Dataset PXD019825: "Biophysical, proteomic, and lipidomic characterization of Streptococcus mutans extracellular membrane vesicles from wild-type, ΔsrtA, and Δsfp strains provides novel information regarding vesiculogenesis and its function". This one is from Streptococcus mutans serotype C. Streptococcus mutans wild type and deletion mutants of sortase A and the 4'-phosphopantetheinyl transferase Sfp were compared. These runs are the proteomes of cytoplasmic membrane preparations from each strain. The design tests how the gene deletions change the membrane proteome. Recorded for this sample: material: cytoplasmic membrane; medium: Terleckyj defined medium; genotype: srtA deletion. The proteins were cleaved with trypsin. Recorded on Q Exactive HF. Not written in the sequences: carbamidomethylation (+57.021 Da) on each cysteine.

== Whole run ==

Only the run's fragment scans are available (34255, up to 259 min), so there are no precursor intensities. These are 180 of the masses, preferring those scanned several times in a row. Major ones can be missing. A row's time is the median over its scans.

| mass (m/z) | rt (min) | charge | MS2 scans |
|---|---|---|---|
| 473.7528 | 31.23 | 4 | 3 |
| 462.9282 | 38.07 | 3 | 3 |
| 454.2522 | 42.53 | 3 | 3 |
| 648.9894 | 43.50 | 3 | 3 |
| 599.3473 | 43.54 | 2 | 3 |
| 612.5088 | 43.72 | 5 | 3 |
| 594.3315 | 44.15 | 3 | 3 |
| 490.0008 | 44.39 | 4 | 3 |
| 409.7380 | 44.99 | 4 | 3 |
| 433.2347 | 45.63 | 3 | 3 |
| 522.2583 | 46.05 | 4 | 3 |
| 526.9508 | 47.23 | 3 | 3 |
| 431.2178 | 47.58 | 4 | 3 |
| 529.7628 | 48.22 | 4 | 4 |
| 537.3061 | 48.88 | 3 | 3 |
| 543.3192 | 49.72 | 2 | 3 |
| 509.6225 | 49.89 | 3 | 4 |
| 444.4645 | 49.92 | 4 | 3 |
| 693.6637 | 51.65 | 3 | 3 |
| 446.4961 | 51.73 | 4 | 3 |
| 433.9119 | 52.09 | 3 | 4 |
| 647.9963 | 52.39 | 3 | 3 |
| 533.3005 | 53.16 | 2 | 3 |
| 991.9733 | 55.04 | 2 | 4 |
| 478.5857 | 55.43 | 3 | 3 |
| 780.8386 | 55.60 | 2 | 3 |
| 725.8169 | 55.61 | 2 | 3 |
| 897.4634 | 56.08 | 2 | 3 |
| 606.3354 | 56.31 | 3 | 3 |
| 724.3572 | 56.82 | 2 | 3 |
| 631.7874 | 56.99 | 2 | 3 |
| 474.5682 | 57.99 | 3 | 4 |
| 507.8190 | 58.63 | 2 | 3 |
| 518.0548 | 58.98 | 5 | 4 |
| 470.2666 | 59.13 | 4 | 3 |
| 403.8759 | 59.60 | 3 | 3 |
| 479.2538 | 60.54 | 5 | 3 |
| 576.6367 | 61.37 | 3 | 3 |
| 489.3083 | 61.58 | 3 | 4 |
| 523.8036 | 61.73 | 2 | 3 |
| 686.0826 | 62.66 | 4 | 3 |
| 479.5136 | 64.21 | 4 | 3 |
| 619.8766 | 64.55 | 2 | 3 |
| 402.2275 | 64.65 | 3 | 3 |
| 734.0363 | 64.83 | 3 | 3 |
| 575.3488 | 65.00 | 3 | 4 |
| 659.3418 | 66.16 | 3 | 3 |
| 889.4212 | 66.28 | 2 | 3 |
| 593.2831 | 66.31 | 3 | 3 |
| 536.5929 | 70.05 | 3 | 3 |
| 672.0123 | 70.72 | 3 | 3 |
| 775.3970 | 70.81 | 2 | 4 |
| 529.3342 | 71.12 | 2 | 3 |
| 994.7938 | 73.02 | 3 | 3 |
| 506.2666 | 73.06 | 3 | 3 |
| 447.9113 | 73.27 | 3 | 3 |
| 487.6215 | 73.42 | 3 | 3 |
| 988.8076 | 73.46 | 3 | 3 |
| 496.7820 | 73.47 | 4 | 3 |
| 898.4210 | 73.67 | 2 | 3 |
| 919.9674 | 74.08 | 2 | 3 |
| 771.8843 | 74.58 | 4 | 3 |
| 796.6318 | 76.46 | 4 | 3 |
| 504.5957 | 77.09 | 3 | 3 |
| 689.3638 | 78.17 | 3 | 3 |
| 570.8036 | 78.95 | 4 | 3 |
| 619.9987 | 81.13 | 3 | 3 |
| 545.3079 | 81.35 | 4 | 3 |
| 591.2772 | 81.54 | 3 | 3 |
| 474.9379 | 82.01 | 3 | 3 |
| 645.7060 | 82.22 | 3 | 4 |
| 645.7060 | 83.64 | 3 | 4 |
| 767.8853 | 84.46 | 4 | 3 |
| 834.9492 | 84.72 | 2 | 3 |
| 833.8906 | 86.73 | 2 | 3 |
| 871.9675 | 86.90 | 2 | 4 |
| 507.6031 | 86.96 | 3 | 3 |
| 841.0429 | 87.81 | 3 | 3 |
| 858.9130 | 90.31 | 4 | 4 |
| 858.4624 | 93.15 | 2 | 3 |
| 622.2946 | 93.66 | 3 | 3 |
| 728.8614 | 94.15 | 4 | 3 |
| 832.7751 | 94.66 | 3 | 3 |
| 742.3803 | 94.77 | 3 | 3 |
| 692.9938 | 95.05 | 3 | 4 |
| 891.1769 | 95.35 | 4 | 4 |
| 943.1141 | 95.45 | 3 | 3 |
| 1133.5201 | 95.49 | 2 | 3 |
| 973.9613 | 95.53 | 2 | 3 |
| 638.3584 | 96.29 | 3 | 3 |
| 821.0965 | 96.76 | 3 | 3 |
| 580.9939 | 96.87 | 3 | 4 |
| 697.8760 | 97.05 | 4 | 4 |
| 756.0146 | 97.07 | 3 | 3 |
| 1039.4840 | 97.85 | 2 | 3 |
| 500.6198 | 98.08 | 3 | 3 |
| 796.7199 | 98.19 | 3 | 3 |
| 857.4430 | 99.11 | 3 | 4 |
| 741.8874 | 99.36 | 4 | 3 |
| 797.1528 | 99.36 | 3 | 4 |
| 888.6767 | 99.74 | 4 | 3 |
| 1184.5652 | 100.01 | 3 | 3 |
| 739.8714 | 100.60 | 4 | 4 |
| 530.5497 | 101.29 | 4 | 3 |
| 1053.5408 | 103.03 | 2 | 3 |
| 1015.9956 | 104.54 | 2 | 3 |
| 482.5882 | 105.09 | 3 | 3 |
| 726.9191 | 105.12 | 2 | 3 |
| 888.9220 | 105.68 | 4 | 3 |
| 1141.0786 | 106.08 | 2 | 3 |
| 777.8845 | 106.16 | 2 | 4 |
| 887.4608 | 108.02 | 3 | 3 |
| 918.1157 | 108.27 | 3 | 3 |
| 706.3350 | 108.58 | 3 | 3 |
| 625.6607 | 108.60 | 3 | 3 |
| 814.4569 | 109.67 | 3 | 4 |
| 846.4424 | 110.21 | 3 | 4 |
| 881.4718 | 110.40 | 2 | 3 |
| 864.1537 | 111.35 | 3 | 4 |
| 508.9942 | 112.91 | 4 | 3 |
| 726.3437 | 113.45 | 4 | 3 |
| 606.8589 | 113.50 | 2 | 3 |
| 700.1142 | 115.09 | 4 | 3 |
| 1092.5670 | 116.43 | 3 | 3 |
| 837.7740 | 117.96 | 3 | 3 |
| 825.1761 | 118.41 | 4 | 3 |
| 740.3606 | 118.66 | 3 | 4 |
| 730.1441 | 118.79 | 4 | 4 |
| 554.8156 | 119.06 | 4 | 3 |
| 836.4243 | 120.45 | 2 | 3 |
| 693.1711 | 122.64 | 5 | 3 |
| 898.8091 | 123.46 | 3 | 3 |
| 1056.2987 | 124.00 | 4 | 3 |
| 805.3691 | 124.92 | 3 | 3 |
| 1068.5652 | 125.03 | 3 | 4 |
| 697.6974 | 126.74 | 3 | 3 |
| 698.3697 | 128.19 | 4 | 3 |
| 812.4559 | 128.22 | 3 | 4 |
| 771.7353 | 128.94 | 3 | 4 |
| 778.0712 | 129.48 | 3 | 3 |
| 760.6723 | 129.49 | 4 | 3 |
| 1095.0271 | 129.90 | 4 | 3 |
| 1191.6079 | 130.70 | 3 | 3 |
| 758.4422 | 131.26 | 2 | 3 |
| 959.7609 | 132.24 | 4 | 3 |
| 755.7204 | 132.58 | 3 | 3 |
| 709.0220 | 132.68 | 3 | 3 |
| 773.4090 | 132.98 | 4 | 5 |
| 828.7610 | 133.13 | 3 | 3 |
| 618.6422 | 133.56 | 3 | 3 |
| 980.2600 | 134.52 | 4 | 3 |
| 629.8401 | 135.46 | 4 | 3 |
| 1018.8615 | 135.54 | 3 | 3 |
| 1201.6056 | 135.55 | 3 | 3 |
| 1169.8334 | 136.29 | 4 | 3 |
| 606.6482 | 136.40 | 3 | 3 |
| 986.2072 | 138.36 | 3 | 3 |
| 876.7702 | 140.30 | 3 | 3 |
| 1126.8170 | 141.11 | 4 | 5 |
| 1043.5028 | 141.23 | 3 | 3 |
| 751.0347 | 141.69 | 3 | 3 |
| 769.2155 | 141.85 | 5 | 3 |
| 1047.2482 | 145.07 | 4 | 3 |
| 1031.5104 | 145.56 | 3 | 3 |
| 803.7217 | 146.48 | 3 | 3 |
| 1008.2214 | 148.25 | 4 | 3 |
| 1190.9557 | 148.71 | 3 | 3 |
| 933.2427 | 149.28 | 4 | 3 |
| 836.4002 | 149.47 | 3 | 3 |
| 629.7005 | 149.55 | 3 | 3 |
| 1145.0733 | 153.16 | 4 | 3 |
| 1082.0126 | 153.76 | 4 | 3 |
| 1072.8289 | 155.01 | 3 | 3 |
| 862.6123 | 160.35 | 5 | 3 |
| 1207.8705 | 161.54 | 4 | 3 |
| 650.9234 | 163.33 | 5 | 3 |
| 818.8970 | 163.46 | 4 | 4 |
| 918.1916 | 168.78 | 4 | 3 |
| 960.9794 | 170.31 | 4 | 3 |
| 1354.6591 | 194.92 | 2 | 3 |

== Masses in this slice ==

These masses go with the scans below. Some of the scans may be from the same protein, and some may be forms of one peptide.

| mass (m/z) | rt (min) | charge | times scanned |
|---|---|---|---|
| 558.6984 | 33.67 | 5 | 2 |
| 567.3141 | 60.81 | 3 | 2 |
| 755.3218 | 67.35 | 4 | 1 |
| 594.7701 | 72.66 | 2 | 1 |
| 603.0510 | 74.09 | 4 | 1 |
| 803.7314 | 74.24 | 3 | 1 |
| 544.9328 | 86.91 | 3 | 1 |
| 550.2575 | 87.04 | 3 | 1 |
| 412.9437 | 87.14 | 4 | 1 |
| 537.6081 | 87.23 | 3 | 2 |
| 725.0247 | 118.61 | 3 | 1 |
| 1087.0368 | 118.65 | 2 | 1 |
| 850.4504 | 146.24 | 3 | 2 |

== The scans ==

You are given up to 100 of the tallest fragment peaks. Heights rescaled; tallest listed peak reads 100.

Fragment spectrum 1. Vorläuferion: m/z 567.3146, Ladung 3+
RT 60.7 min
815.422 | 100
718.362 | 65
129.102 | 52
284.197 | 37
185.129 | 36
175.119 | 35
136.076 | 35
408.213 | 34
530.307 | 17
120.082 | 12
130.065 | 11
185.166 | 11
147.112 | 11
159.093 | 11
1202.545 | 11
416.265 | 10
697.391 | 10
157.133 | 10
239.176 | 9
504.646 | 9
Peak annotations: no ion series assigned
Match: none found

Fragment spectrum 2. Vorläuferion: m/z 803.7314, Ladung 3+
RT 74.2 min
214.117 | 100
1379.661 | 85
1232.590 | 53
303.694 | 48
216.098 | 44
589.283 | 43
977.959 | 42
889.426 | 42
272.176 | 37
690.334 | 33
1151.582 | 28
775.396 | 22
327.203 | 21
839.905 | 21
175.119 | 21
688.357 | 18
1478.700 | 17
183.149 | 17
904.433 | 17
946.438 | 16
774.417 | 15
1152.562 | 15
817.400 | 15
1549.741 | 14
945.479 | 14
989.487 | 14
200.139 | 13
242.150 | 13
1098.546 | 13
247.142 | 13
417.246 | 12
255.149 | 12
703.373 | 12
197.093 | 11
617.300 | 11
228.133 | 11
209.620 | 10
Peak annotations: y1 +R 175.119; y4 +HYN 589.283; y5 +V 688.357; y6 +E 817.400; y7 +K 945.479; y10 +GTE 1232.590; y11 +F 1379.661; y11^2 690.334; y13^2 +AV 775.396; y14^2 +E 839.905; y15^2 +E 904.433; y16^2 +F 977.959; y18^2 +LQ 1098.546; b2 +VN 214.117; b3 +L 327.203; b2-NH3 197.093; int(NL-CO) 200.139; int(NL) 228.133; int(LQ) 242.150; int(VF) 247.142
Match: VNLQFEEAVFGTEKEVHYNR
Certainty: high, 99%
Protein: Chaperone protein DnaJ (dnaJ, Q8DWH2)

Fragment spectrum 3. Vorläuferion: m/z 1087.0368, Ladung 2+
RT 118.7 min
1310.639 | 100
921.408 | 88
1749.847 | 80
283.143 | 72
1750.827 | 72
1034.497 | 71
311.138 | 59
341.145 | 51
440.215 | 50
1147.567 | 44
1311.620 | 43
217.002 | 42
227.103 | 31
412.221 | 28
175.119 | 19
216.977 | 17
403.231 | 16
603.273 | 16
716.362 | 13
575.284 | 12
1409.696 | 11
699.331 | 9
Peak annotations: y1 +R 175.119; y3 +ID 403.231; y8 921.408; y9 +I 1034.497; y10 +I 1147.567; y11 +Y 1310.639; y12 +V 1409.696; y15 +PEN 1749.847; b2 +FY 311.138; a2 283.143; int(PE) 227.103; int(PEN) 341.145; int(PENV) 440.215; int(PENVY) 603.273; int(PENVYI) 716.362
Match: FYIPENVYIIGTMNDIDR
Certainty: high, 99%
Protein: Endonuclease (SMU_1485c, Q8DT81)

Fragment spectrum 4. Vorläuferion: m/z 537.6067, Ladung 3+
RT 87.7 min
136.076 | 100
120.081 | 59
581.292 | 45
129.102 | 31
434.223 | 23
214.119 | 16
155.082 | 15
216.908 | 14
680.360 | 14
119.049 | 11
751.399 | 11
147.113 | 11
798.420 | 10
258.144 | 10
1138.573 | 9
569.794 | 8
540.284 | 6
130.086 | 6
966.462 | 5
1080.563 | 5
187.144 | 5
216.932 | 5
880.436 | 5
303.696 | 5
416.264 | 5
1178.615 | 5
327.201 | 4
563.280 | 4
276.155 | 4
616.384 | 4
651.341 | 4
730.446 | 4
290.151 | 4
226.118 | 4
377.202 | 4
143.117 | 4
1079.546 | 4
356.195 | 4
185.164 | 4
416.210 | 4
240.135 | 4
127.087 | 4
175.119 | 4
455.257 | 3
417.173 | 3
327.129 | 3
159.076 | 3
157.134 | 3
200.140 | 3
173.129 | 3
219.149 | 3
Compared with scan 2, this peptide measures about 798.37 Da lighter. Shared peaks include that scan's b2 and b3. Moved by the same mass: that scan's y10 to 434.223 (y4 here), y11 to 581.292 (y5 here).
Peak annotations: y1 +K 147.113; y2 +E 276.155; y3 +T 377.202; y4 +G 434.223; y5 +F 581.292; y6 +V 680.360; y7 +A 751.399; y8 +E 880.436; b2 +VN 214.119; b3 +L 327.201; b4 +Q 455.257; y1-H2O 129.102; y1-NH3 130.086; y2-H2O 258.144; y4-H2O 416.210; y5-H2O 563.280; int(GT) 159.076; int(NLQ) 356.195; immonium F 120.081
Match: VNLQFEEAVFGTEK
Certainty: high, 99%
Protein: Chaperone protein DnaJ (dnaJ, Q8DWH2)

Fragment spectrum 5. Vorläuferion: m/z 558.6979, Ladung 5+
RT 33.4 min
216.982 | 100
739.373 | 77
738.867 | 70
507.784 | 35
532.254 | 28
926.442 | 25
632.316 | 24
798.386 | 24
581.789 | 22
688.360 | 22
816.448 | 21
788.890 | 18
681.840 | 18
Peak annotations: y6 688.360; y7 +K 816.448; y9^2 +PT 507.784; b8 798.386; b9 +Q 926.442; b10^2 +H 532.254; b11^2 +V 581.789; b12^2 +T 632.316; b13^2 +V 681.840; b14^2 +N 738.867; b14^2 M+1 739.373
Match: LRGNGQGDQHVTVNVVTPTKLNDAQK
Certainty: fairly high, 90%
Protein: Chaperone protein DnaJ (dnaJ, Q8DWH2)

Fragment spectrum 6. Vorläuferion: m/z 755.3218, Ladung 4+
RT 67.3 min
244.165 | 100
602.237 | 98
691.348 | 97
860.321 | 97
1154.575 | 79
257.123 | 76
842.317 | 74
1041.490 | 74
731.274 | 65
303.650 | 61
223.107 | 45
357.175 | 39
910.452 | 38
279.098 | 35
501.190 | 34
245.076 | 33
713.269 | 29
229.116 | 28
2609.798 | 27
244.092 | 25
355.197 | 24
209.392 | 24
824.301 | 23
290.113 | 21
Peak annotations: y2 +TH 257.123; y4 +DE 501.190; y5 +T 602.237; y6 +E 731.274; y7 +E 860.321; y6-H2O 713.269; y7-H2O 842.317; b3-H2O 290.113
Match: GSYDETDSLDKLKDAYNNEEETDETH
Certainty: low, 60%
Protein: Endonuclease (SMU_1485c, Q8DT81), if the peptide is right

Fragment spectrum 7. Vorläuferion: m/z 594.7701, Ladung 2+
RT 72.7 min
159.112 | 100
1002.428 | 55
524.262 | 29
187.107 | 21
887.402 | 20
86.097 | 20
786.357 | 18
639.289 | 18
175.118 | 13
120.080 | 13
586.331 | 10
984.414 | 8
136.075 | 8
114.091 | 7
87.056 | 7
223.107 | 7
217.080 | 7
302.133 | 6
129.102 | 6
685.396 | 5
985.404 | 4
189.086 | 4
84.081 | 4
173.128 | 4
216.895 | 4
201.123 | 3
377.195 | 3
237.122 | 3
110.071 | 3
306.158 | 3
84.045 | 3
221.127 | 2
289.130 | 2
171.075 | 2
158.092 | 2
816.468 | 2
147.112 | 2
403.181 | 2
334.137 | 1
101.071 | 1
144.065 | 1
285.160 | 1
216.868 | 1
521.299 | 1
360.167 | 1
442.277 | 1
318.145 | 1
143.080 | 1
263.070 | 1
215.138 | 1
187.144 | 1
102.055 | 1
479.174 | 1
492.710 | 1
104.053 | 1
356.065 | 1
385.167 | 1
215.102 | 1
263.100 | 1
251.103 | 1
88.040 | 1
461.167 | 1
Peak annotations: y1 +R 175.118; y2 +M 306.158; y3 +A 377.195; y4 +F 524.262; y5 +D 639.289; y6 +F 786.357; y7 +T 887.402; y8 +D 1002.428; b2 +SV 187.107; b3 +D 302.133; b4 +T 403.181; y1-NH3 158.092; y2-NH3 289.130; y3-NH3 360.167; y8-H2O 984.414; y8-NH3 985.404; y8-H2O^2 492.710; b4-H2O 385.167; a2 159.112; int(DT-CO) 189.086; int(VD) 215.102; int(DT) 217.080; int(FD) 263.100; int(DFA) 334.137; int(DTFD) 479.174; immonium D 88.040; immonium M 104.053; immonium F 120.080
Match: SVDTFDFAMR
Certainty: high, 99%
Protein: Endonuclease (SMU_1485c, Q8DT81)

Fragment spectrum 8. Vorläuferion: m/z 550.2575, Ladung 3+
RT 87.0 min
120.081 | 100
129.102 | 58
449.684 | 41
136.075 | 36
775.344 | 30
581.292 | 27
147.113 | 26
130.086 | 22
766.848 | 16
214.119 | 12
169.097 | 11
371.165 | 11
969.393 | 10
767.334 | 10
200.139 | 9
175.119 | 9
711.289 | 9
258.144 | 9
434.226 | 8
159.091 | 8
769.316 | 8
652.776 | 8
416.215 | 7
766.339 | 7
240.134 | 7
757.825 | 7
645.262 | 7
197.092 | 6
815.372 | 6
Against scan 4, the neutral mass is about 37.95 Da heavier. The peaks in common include that scan's b2, y1, y4 and y5.
Peak annotations: y1 +K 147.113; y4 +GTE 434.226; y5 +F 581.292; y13^2 775.344; b2 +VN 214.119; b6 769.316; b8 +EA 969.393; y1-H2O 129.102; y1-NH3 130.086; y2-H2O 258.144; y4-H2O 416.215; y11-H2O^2 652.776; y13-H2O^2 766.339; y13-NH3^2 766.848; b2-NH3 197.092; immonium F 120.081
Match: VNLQFEEAVFGTEK and a potassium ion in place of a proton (+37.956 Da), position not fixed by the fragments
Certainty: fairly high, 90%
Protein: Chaperone protein DnaJ (dnaJ, Q8DWH2)

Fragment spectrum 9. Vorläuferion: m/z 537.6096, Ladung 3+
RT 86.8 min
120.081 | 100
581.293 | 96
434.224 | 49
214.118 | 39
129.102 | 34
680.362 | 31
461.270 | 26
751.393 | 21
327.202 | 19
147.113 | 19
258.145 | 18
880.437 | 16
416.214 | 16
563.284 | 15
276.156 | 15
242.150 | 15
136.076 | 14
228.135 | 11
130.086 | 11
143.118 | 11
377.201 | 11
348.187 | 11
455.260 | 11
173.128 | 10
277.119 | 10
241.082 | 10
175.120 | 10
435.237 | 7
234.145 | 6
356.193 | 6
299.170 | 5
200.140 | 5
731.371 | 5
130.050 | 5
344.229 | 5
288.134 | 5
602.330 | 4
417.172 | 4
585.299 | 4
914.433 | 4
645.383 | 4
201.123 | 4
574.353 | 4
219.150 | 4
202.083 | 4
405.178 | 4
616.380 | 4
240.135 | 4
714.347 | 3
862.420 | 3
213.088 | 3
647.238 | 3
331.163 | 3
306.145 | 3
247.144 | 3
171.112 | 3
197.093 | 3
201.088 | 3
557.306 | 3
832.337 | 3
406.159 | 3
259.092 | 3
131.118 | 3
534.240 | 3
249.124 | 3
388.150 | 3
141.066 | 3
Same precursor as scan 4. The peaks in common include scan 4's y1, y2, y3, y4, y5, y6, y7 and y8.
Peak annotations: y1 +K 147.113; y2 +E 276.156; y3 +T 377.201; y4 +G 434.224; y5 +F 581.293; y6 +V 680.362; y7 +A 751.393; y8 +E 880.437; b2 +VN 214.118; b3 +L 327.202; b4 +Q 455.260; b5 +F 602.330; b6 +E 731.371; y1-H2O 129.102; y1-NH3 130.086; y2-H2O 258.145; y4-H2O 416.214; y5-H2O 563.284; y8-H2O 862.420; b2-NH3 197.093; b5-NH3 585.299; b6-NH3 714.347; b8-NH3 914.433; int(AV-CO) 143.118; int(AV) 171.112; int(NL-CO) 200.140; int(EA) 201.088; int(VF-CO) 219.150; int(NL) 228.135; int(EE-H2O) 241.082; int(LQ) 242.150; int(VF) 247.144; int(FE-CO) 249.124; int(EE) 259.092; int(FE) 277.119; int(FGT-H2O) 288.134; int(FGT) 306.145; int(NLQ) 356.193; int(FEE-H2O) 388.150; int(QFE) 405.178; int(FEE) 406.159; immonium F 120.081
Match: VNLQFEEAVFGTEK
Certainty: high, 99%
Protein: Chaperone protein DnaJ (dnaJ, Q8DWH2)

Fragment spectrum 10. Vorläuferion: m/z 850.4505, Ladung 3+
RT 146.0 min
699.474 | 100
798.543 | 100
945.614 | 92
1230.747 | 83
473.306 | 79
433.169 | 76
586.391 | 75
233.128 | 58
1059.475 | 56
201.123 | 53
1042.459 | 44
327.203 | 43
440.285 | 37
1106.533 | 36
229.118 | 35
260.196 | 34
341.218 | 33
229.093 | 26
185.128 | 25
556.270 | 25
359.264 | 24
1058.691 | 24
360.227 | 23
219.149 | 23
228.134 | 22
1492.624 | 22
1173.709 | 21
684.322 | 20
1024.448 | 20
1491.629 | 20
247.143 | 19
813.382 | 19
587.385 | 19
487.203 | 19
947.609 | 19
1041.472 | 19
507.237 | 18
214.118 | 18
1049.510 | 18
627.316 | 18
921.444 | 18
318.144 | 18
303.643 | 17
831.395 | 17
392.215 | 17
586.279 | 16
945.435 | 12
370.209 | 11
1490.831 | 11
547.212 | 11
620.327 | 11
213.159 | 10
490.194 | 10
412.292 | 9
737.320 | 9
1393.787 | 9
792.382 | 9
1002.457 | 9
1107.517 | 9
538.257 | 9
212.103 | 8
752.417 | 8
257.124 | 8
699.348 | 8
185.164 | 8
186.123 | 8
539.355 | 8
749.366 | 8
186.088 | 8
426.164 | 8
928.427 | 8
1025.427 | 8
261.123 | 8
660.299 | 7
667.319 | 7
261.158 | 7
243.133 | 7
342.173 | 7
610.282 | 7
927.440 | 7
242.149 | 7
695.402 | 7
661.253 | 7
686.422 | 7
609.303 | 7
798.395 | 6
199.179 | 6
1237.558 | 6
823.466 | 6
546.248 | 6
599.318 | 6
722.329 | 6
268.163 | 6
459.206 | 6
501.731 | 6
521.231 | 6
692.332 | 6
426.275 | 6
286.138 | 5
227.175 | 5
Peak annotations: y2 +LK 260.196; y3 +V 359.264; y4 +N 473.306; y5 +I 586.391; y6 +I 699.474; y7 +V 798.543; y8 +F 945.614; y9 +L 1058.691; y10 +D 1173.709; y11 +G 1230.747; y12 +Y 1393.787; b2 +LA 185.128; b3 +G 242.149; b4 +Q 370.209; b6 +GE 556.270; b7 +A 627.316; b8 +G 684.322; b9 +F 831.395; b10 +N 945.435; b11 +G 1002.457; b12 +G 1059.475; b16 1491.629; b6-H2O 538.257; b7-H2O 609.303; b7-NH3 610.282; b9-H2O 813.382; b10-H2O 927.440; b10-NH3 928.427; b12-H2O 1041.472; b12-NH3 1042.459; int(VI-CO) 185.164; int(GQ) 186.088; int(NV-CO) 186.123; int(II-CO) 199.179; int(DL-CO) 201.123; int(GGP) 212.103; int(VI) 213.159; int(NV) 214.118; int(FV-CO) 219.149; int(II) 227.175; int(IN) 228.134; int(NGG) 229.093; int(DL) 229.118; int(PY-CO) 233.128; int(FV) 247.143; int(AGQ) 257.124; int(PY) 261.123; int(LF) 261.158; int(GDL) 286.138; int(GPY) 318.144; int(INV) 327.203; int(IIN) 341.218; int(LFV) 360.227; int(PYGD) 433.169; int(VIIN) 440.285; b16 M+1 1492.624
Match: LAGQGEAGFNGGPYGDLFVIINVLK
Certainty: high, 99%
Protein: Chaperone protein DnaJ (dnaJ, Q8DWH2)

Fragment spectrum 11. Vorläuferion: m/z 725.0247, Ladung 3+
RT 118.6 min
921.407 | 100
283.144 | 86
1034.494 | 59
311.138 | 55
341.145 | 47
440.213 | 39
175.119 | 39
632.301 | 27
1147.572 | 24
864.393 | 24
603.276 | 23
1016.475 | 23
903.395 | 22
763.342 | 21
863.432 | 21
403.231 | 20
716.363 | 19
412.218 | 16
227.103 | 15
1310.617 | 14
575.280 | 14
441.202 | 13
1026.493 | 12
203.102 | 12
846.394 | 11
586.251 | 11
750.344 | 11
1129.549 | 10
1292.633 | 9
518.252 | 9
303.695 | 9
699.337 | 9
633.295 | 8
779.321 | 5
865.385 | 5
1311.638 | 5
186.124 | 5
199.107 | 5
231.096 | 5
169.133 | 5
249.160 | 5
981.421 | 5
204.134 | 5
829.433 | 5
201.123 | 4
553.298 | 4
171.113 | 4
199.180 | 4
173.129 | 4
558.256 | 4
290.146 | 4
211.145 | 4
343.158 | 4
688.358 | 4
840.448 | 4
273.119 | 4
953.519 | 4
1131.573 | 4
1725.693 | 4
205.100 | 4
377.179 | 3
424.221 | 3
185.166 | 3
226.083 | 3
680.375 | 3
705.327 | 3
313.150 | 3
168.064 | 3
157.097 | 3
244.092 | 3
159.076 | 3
Same neutral mass as scan 3, at another charge and at about the same time. Shared peaks include that scan's b2, y1, y3, y8, y9 and y10.
Peak annotations: y1 +R 175.119; y2 +D 290.146; y3 +I 403.231; y4 +D 518.252; y5 +N 632.301; y6 +M 763.342; y7 +T 864.393; y8 +G 921.407; y9 +I 1034.494; y10 +I 1147.572; b2 +FY 311.138; b3 +I 424.221; b7 863.432; b8 +Y 1026.493; y2-NH3 273.119; y8-H2O 903.395; y9-H2O 1016.475; y10-H2O 1129.549; b7-NH3 846.394; a2 283.144; int(GT) 159.076; int(IG) 171.113; int(PE-CO) 199.107; int(IP) 211.145; int(EN-H2O) 226.083; int(PE) 227.103; int(EN) 244.092; int(PEN) 341.145; int(NVY) 377.179; int(PENV) 440.213; int(PENVY) 603.276; int(PENVYI) 716.363
Match: FYIPENVYIIGTMNDIDR
Certainty: high, 99%
Protein: Endonuclease (SMU_1485c, Q8DT81)

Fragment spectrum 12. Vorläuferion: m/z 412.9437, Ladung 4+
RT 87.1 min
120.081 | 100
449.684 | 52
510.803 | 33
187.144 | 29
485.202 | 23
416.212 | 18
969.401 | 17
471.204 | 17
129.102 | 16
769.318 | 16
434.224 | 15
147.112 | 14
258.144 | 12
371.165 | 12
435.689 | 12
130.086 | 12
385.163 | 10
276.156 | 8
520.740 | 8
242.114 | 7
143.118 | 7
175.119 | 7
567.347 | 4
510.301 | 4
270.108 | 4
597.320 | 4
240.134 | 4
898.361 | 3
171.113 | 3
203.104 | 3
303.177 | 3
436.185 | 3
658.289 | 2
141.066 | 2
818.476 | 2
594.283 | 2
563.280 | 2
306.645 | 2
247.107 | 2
Peak annotations: y1 +K 147.112; y2 +E 276.156; y4 +GT 434.224; b6 769.318; b7 +E 898.361; b8 +A 969.401; y1-H2O 129.102; y1-NH3 130.086; y2-H2O 258.144; y4-H2O 416.212; y5-H2O 563.280; int(AV-CO) 143.118; int(AV) 171.113; immonium F 120.081
Match: VNLQFEEAVFGTEK with a calcium ion in place of two protons (+37.947 Da); the site is not settled
Certainty: low, 40%
Protein: Chaperone protein DnaJ (dnaJ, Q8DWH2), if the peptide is right

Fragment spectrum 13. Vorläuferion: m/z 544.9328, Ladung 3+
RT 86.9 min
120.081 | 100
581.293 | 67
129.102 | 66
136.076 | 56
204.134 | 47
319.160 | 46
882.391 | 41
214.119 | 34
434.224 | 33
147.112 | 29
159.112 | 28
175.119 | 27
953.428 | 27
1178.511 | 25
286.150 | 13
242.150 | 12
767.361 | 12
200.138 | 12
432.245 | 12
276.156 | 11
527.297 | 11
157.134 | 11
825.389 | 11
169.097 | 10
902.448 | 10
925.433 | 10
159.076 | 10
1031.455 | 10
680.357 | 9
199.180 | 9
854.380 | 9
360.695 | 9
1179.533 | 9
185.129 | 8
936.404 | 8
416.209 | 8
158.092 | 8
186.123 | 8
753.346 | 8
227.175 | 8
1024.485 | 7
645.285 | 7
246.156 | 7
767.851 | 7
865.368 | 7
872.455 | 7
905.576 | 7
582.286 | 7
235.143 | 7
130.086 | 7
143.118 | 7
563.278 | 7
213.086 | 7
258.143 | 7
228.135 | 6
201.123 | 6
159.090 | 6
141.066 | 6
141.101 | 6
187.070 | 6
Compared with scan 9, the neutral mass is about 21.97 Da heavier. The peaks in common include scan 9's b2, y1, y2, y4, y5 and y6. Shifted by that mass: that scan's b6 to 753.346.
Peak annotations: y1 +K 147.112; y2 +E 276.156; y4 +GT 434.224; y5 +F 581.293; y6 +V 680.357; y9 +E[Cation:Na]EA 1031.455; y10 +F 1178.511; y13^2 +NLQ 767.361; b2 +VN 214.119; b6 753.346; b7 +E 882.391; b8 +A 953.428; y1-H2O 129.102; y1-NH3 130.086; y2-H2O 258.143; y4-H2O 416.209; y5-H2O 563.278; y11-NH3^2 645.285; b7-NH3 865.368; b8-NH3 936.404; a2 186.123; a8 925.433; int(GT-H2O) 141.066; int(GT) 159.076; int(NL-CO) 200.138; int(NL) 228.135; int(LQ) 242.150; immonium F 120.081
Match: VNLQFEEAVFGTEK with a sodium ion in place of a proton (+21.982 Da) (unlocalised)
Certainty: fairly high, 90%
Protein: Chaperone protein DnaJ (dnaJ, Q8DWH2)

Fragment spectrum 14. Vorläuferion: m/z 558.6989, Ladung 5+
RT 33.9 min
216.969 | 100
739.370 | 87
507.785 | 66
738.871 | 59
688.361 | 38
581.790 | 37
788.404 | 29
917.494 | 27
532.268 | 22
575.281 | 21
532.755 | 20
The same precursor as scan 5. Recurring here: that scan's b11^2, b14^2, y6 and y9^2.
Peak annotations: y5 575.281; y6 +L 688.361; y8 +TK 917.494; y9^2 +P 507.785; b11^2 581.790; b14^2 +TVN 738.871; b15^2 +V 788.404; b14^2 M+1 739.370
Match: LRGNGQGDQHVTVNVVTPTKLNDAQK
Certainty: fairly high, 90%
Protein: Chaperone protein DnaJ (dnaJ, Q8DWH2)

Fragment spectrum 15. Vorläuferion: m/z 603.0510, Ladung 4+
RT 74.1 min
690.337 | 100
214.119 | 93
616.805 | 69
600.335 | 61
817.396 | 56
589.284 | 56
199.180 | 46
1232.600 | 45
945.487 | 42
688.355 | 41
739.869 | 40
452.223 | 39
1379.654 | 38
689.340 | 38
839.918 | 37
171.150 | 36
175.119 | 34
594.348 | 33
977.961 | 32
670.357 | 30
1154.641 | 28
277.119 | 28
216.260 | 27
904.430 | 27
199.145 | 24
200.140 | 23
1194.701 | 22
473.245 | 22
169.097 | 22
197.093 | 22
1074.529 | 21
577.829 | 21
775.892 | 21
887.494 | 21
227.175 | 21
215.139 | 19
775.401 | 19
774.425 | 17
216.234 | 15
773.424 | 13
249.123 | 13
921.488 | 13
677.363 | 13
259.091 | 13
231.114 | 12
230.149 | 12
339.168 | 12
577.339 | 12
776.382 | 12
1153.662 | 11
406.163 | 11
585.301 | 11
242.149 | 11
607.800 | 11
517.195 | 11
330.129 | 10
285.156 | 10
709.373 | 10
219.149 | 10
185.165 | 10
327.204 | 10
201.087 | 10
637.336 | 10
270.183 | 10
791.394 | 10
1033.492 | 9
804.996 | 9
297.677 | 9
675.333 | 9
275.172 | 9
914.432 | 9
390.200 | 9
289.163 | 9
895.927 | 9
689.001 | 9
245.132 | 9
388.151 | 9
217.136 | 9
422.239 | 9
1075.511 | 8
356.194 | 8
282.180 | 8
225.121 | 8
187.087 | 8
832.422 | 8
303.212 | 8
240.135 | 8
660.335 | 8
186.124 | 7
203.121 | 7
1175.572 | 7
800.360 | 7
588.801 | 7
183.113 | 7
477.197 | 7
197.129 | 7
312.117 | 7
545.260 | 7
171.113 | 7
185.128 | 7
The same neutral mass as scan 2, in a different charge state and at about the same time. Recurring here: scan 2's y7, y10, y11, y11^2, y13^2, y14^2, y15^2 and y16^2.
Peak annotations: y1 +R 175.119; y2 +N 289.163; y3 +Y 452.223; y4 +H 589.284; y5 +V 688.355; y6 +E 817.396; y7 +K 945.487; y7^2 473.245; y8 +E 1074.529; y9 +T 1175.572; y10 +G 1232.600; y10^2 616.805; y11 +F 1379.654; y11^2 690.337; y12^2 +V 739.869; y13^2 +A 775.401; y14^2 +E 839.918; y15^2 +E 904.430; y16^2 +F 977.961; b2 +VN 214.119; b3 +L 327.204; y6-NH3 800.360; y10-H2O^2 607.800; y15-NH3^2 895.927; y17-NH3^2 1033.492; b2-NH3 197.093; b5-NH3 585.301; b8-NH3 914.432; a2 186.124; int(AV) 171.113; int(EA) 201.087; int(LQ) 242.149; int(FE-CO) 249.123; int(EE) 259.091; int(FE) 277.119; int(EEA-H2O) 312.117; int(EEA) 330.129; int(NLQ) 356.194; int(FEE-H2O) 388.151; int(FEE) 406.163; int(FEEA) 477.197
Match: VNLQFEEAVFGTEKEVHYNR
Certainty: high, 99%
Protein: Chaperone protein DnaJ (dnaJ, Q8DWH2)

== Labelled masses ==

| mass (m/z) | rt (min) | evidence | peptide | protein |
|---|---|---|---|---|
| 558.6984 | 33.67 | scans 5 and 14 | LRGNGQGDQHVTVNVVTPTKLNDAQK | dnaJ |
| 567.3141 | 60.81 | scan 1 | not assigned | - |
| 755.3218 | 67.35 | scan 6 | GSYDETDSLDKLKDAYNNEEETDETH (uncertain) | Endonuclease (Q8DT81), if the peptide is right |
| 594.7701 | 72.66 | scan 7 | SVDTFDFAMR | Endonuclease (Q8DT81) |
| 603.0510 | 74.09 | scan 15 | VNLQFEEAVFGTEKEVHYNR | dnaJ |
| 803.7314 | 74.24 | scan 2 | VNLQFEEAVFGTEKEVHYNR | dnaJ |
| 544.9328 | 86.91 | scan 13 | VNLQFEEAVFGTEK, carrying a sodium ion in place of a proton (+21.982 Da) at an undetermined site | dnaJ |
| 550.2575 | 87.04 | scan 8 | VNLQFEEAVFGTEK + a potassium ion in place of a proton (+37.956 Da) (site open) | dnaJ |
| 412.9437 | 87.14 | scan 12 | VNLQFEEAVFGTEK, carrying a calcium ion in place of two protons (+37.947 Da) at an undetermined site (only a guess) | dnaJ, if the peptide is right |
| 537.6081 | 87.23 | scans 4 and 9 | VNLQFEEAVFGTEK | dnaJ |
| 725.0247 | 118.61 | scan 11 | FYIPENVYIIGTMNDIDR | Endonuclease (Q8DT81) |
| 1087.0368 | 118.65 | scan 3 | FYIPENVYIIGTMNDIDR | Endonuclease (Q8DT81) |
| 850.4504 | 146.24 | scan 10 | LAGQGEAGFNGGPYGDLFVIINVLK | dnaJ |

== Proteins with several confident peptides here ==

- Scans 2, 4, 5, 8, 9, 10, 13, 14 and 15: 4 peptides of Chaperone protein DnaJ (dnaJ, Q8DWH2). These scans cover residues 123-142, 234-258 and 319-344 of its 377 residues. Scan 12 may belong here too.
- Scans 3, 7 and 11: 2 peptides of Endonuclease (SMU_1485c, Q8DT81). These scans cover residues 428-455 of its 567 residues. Scan 6 may belong here too.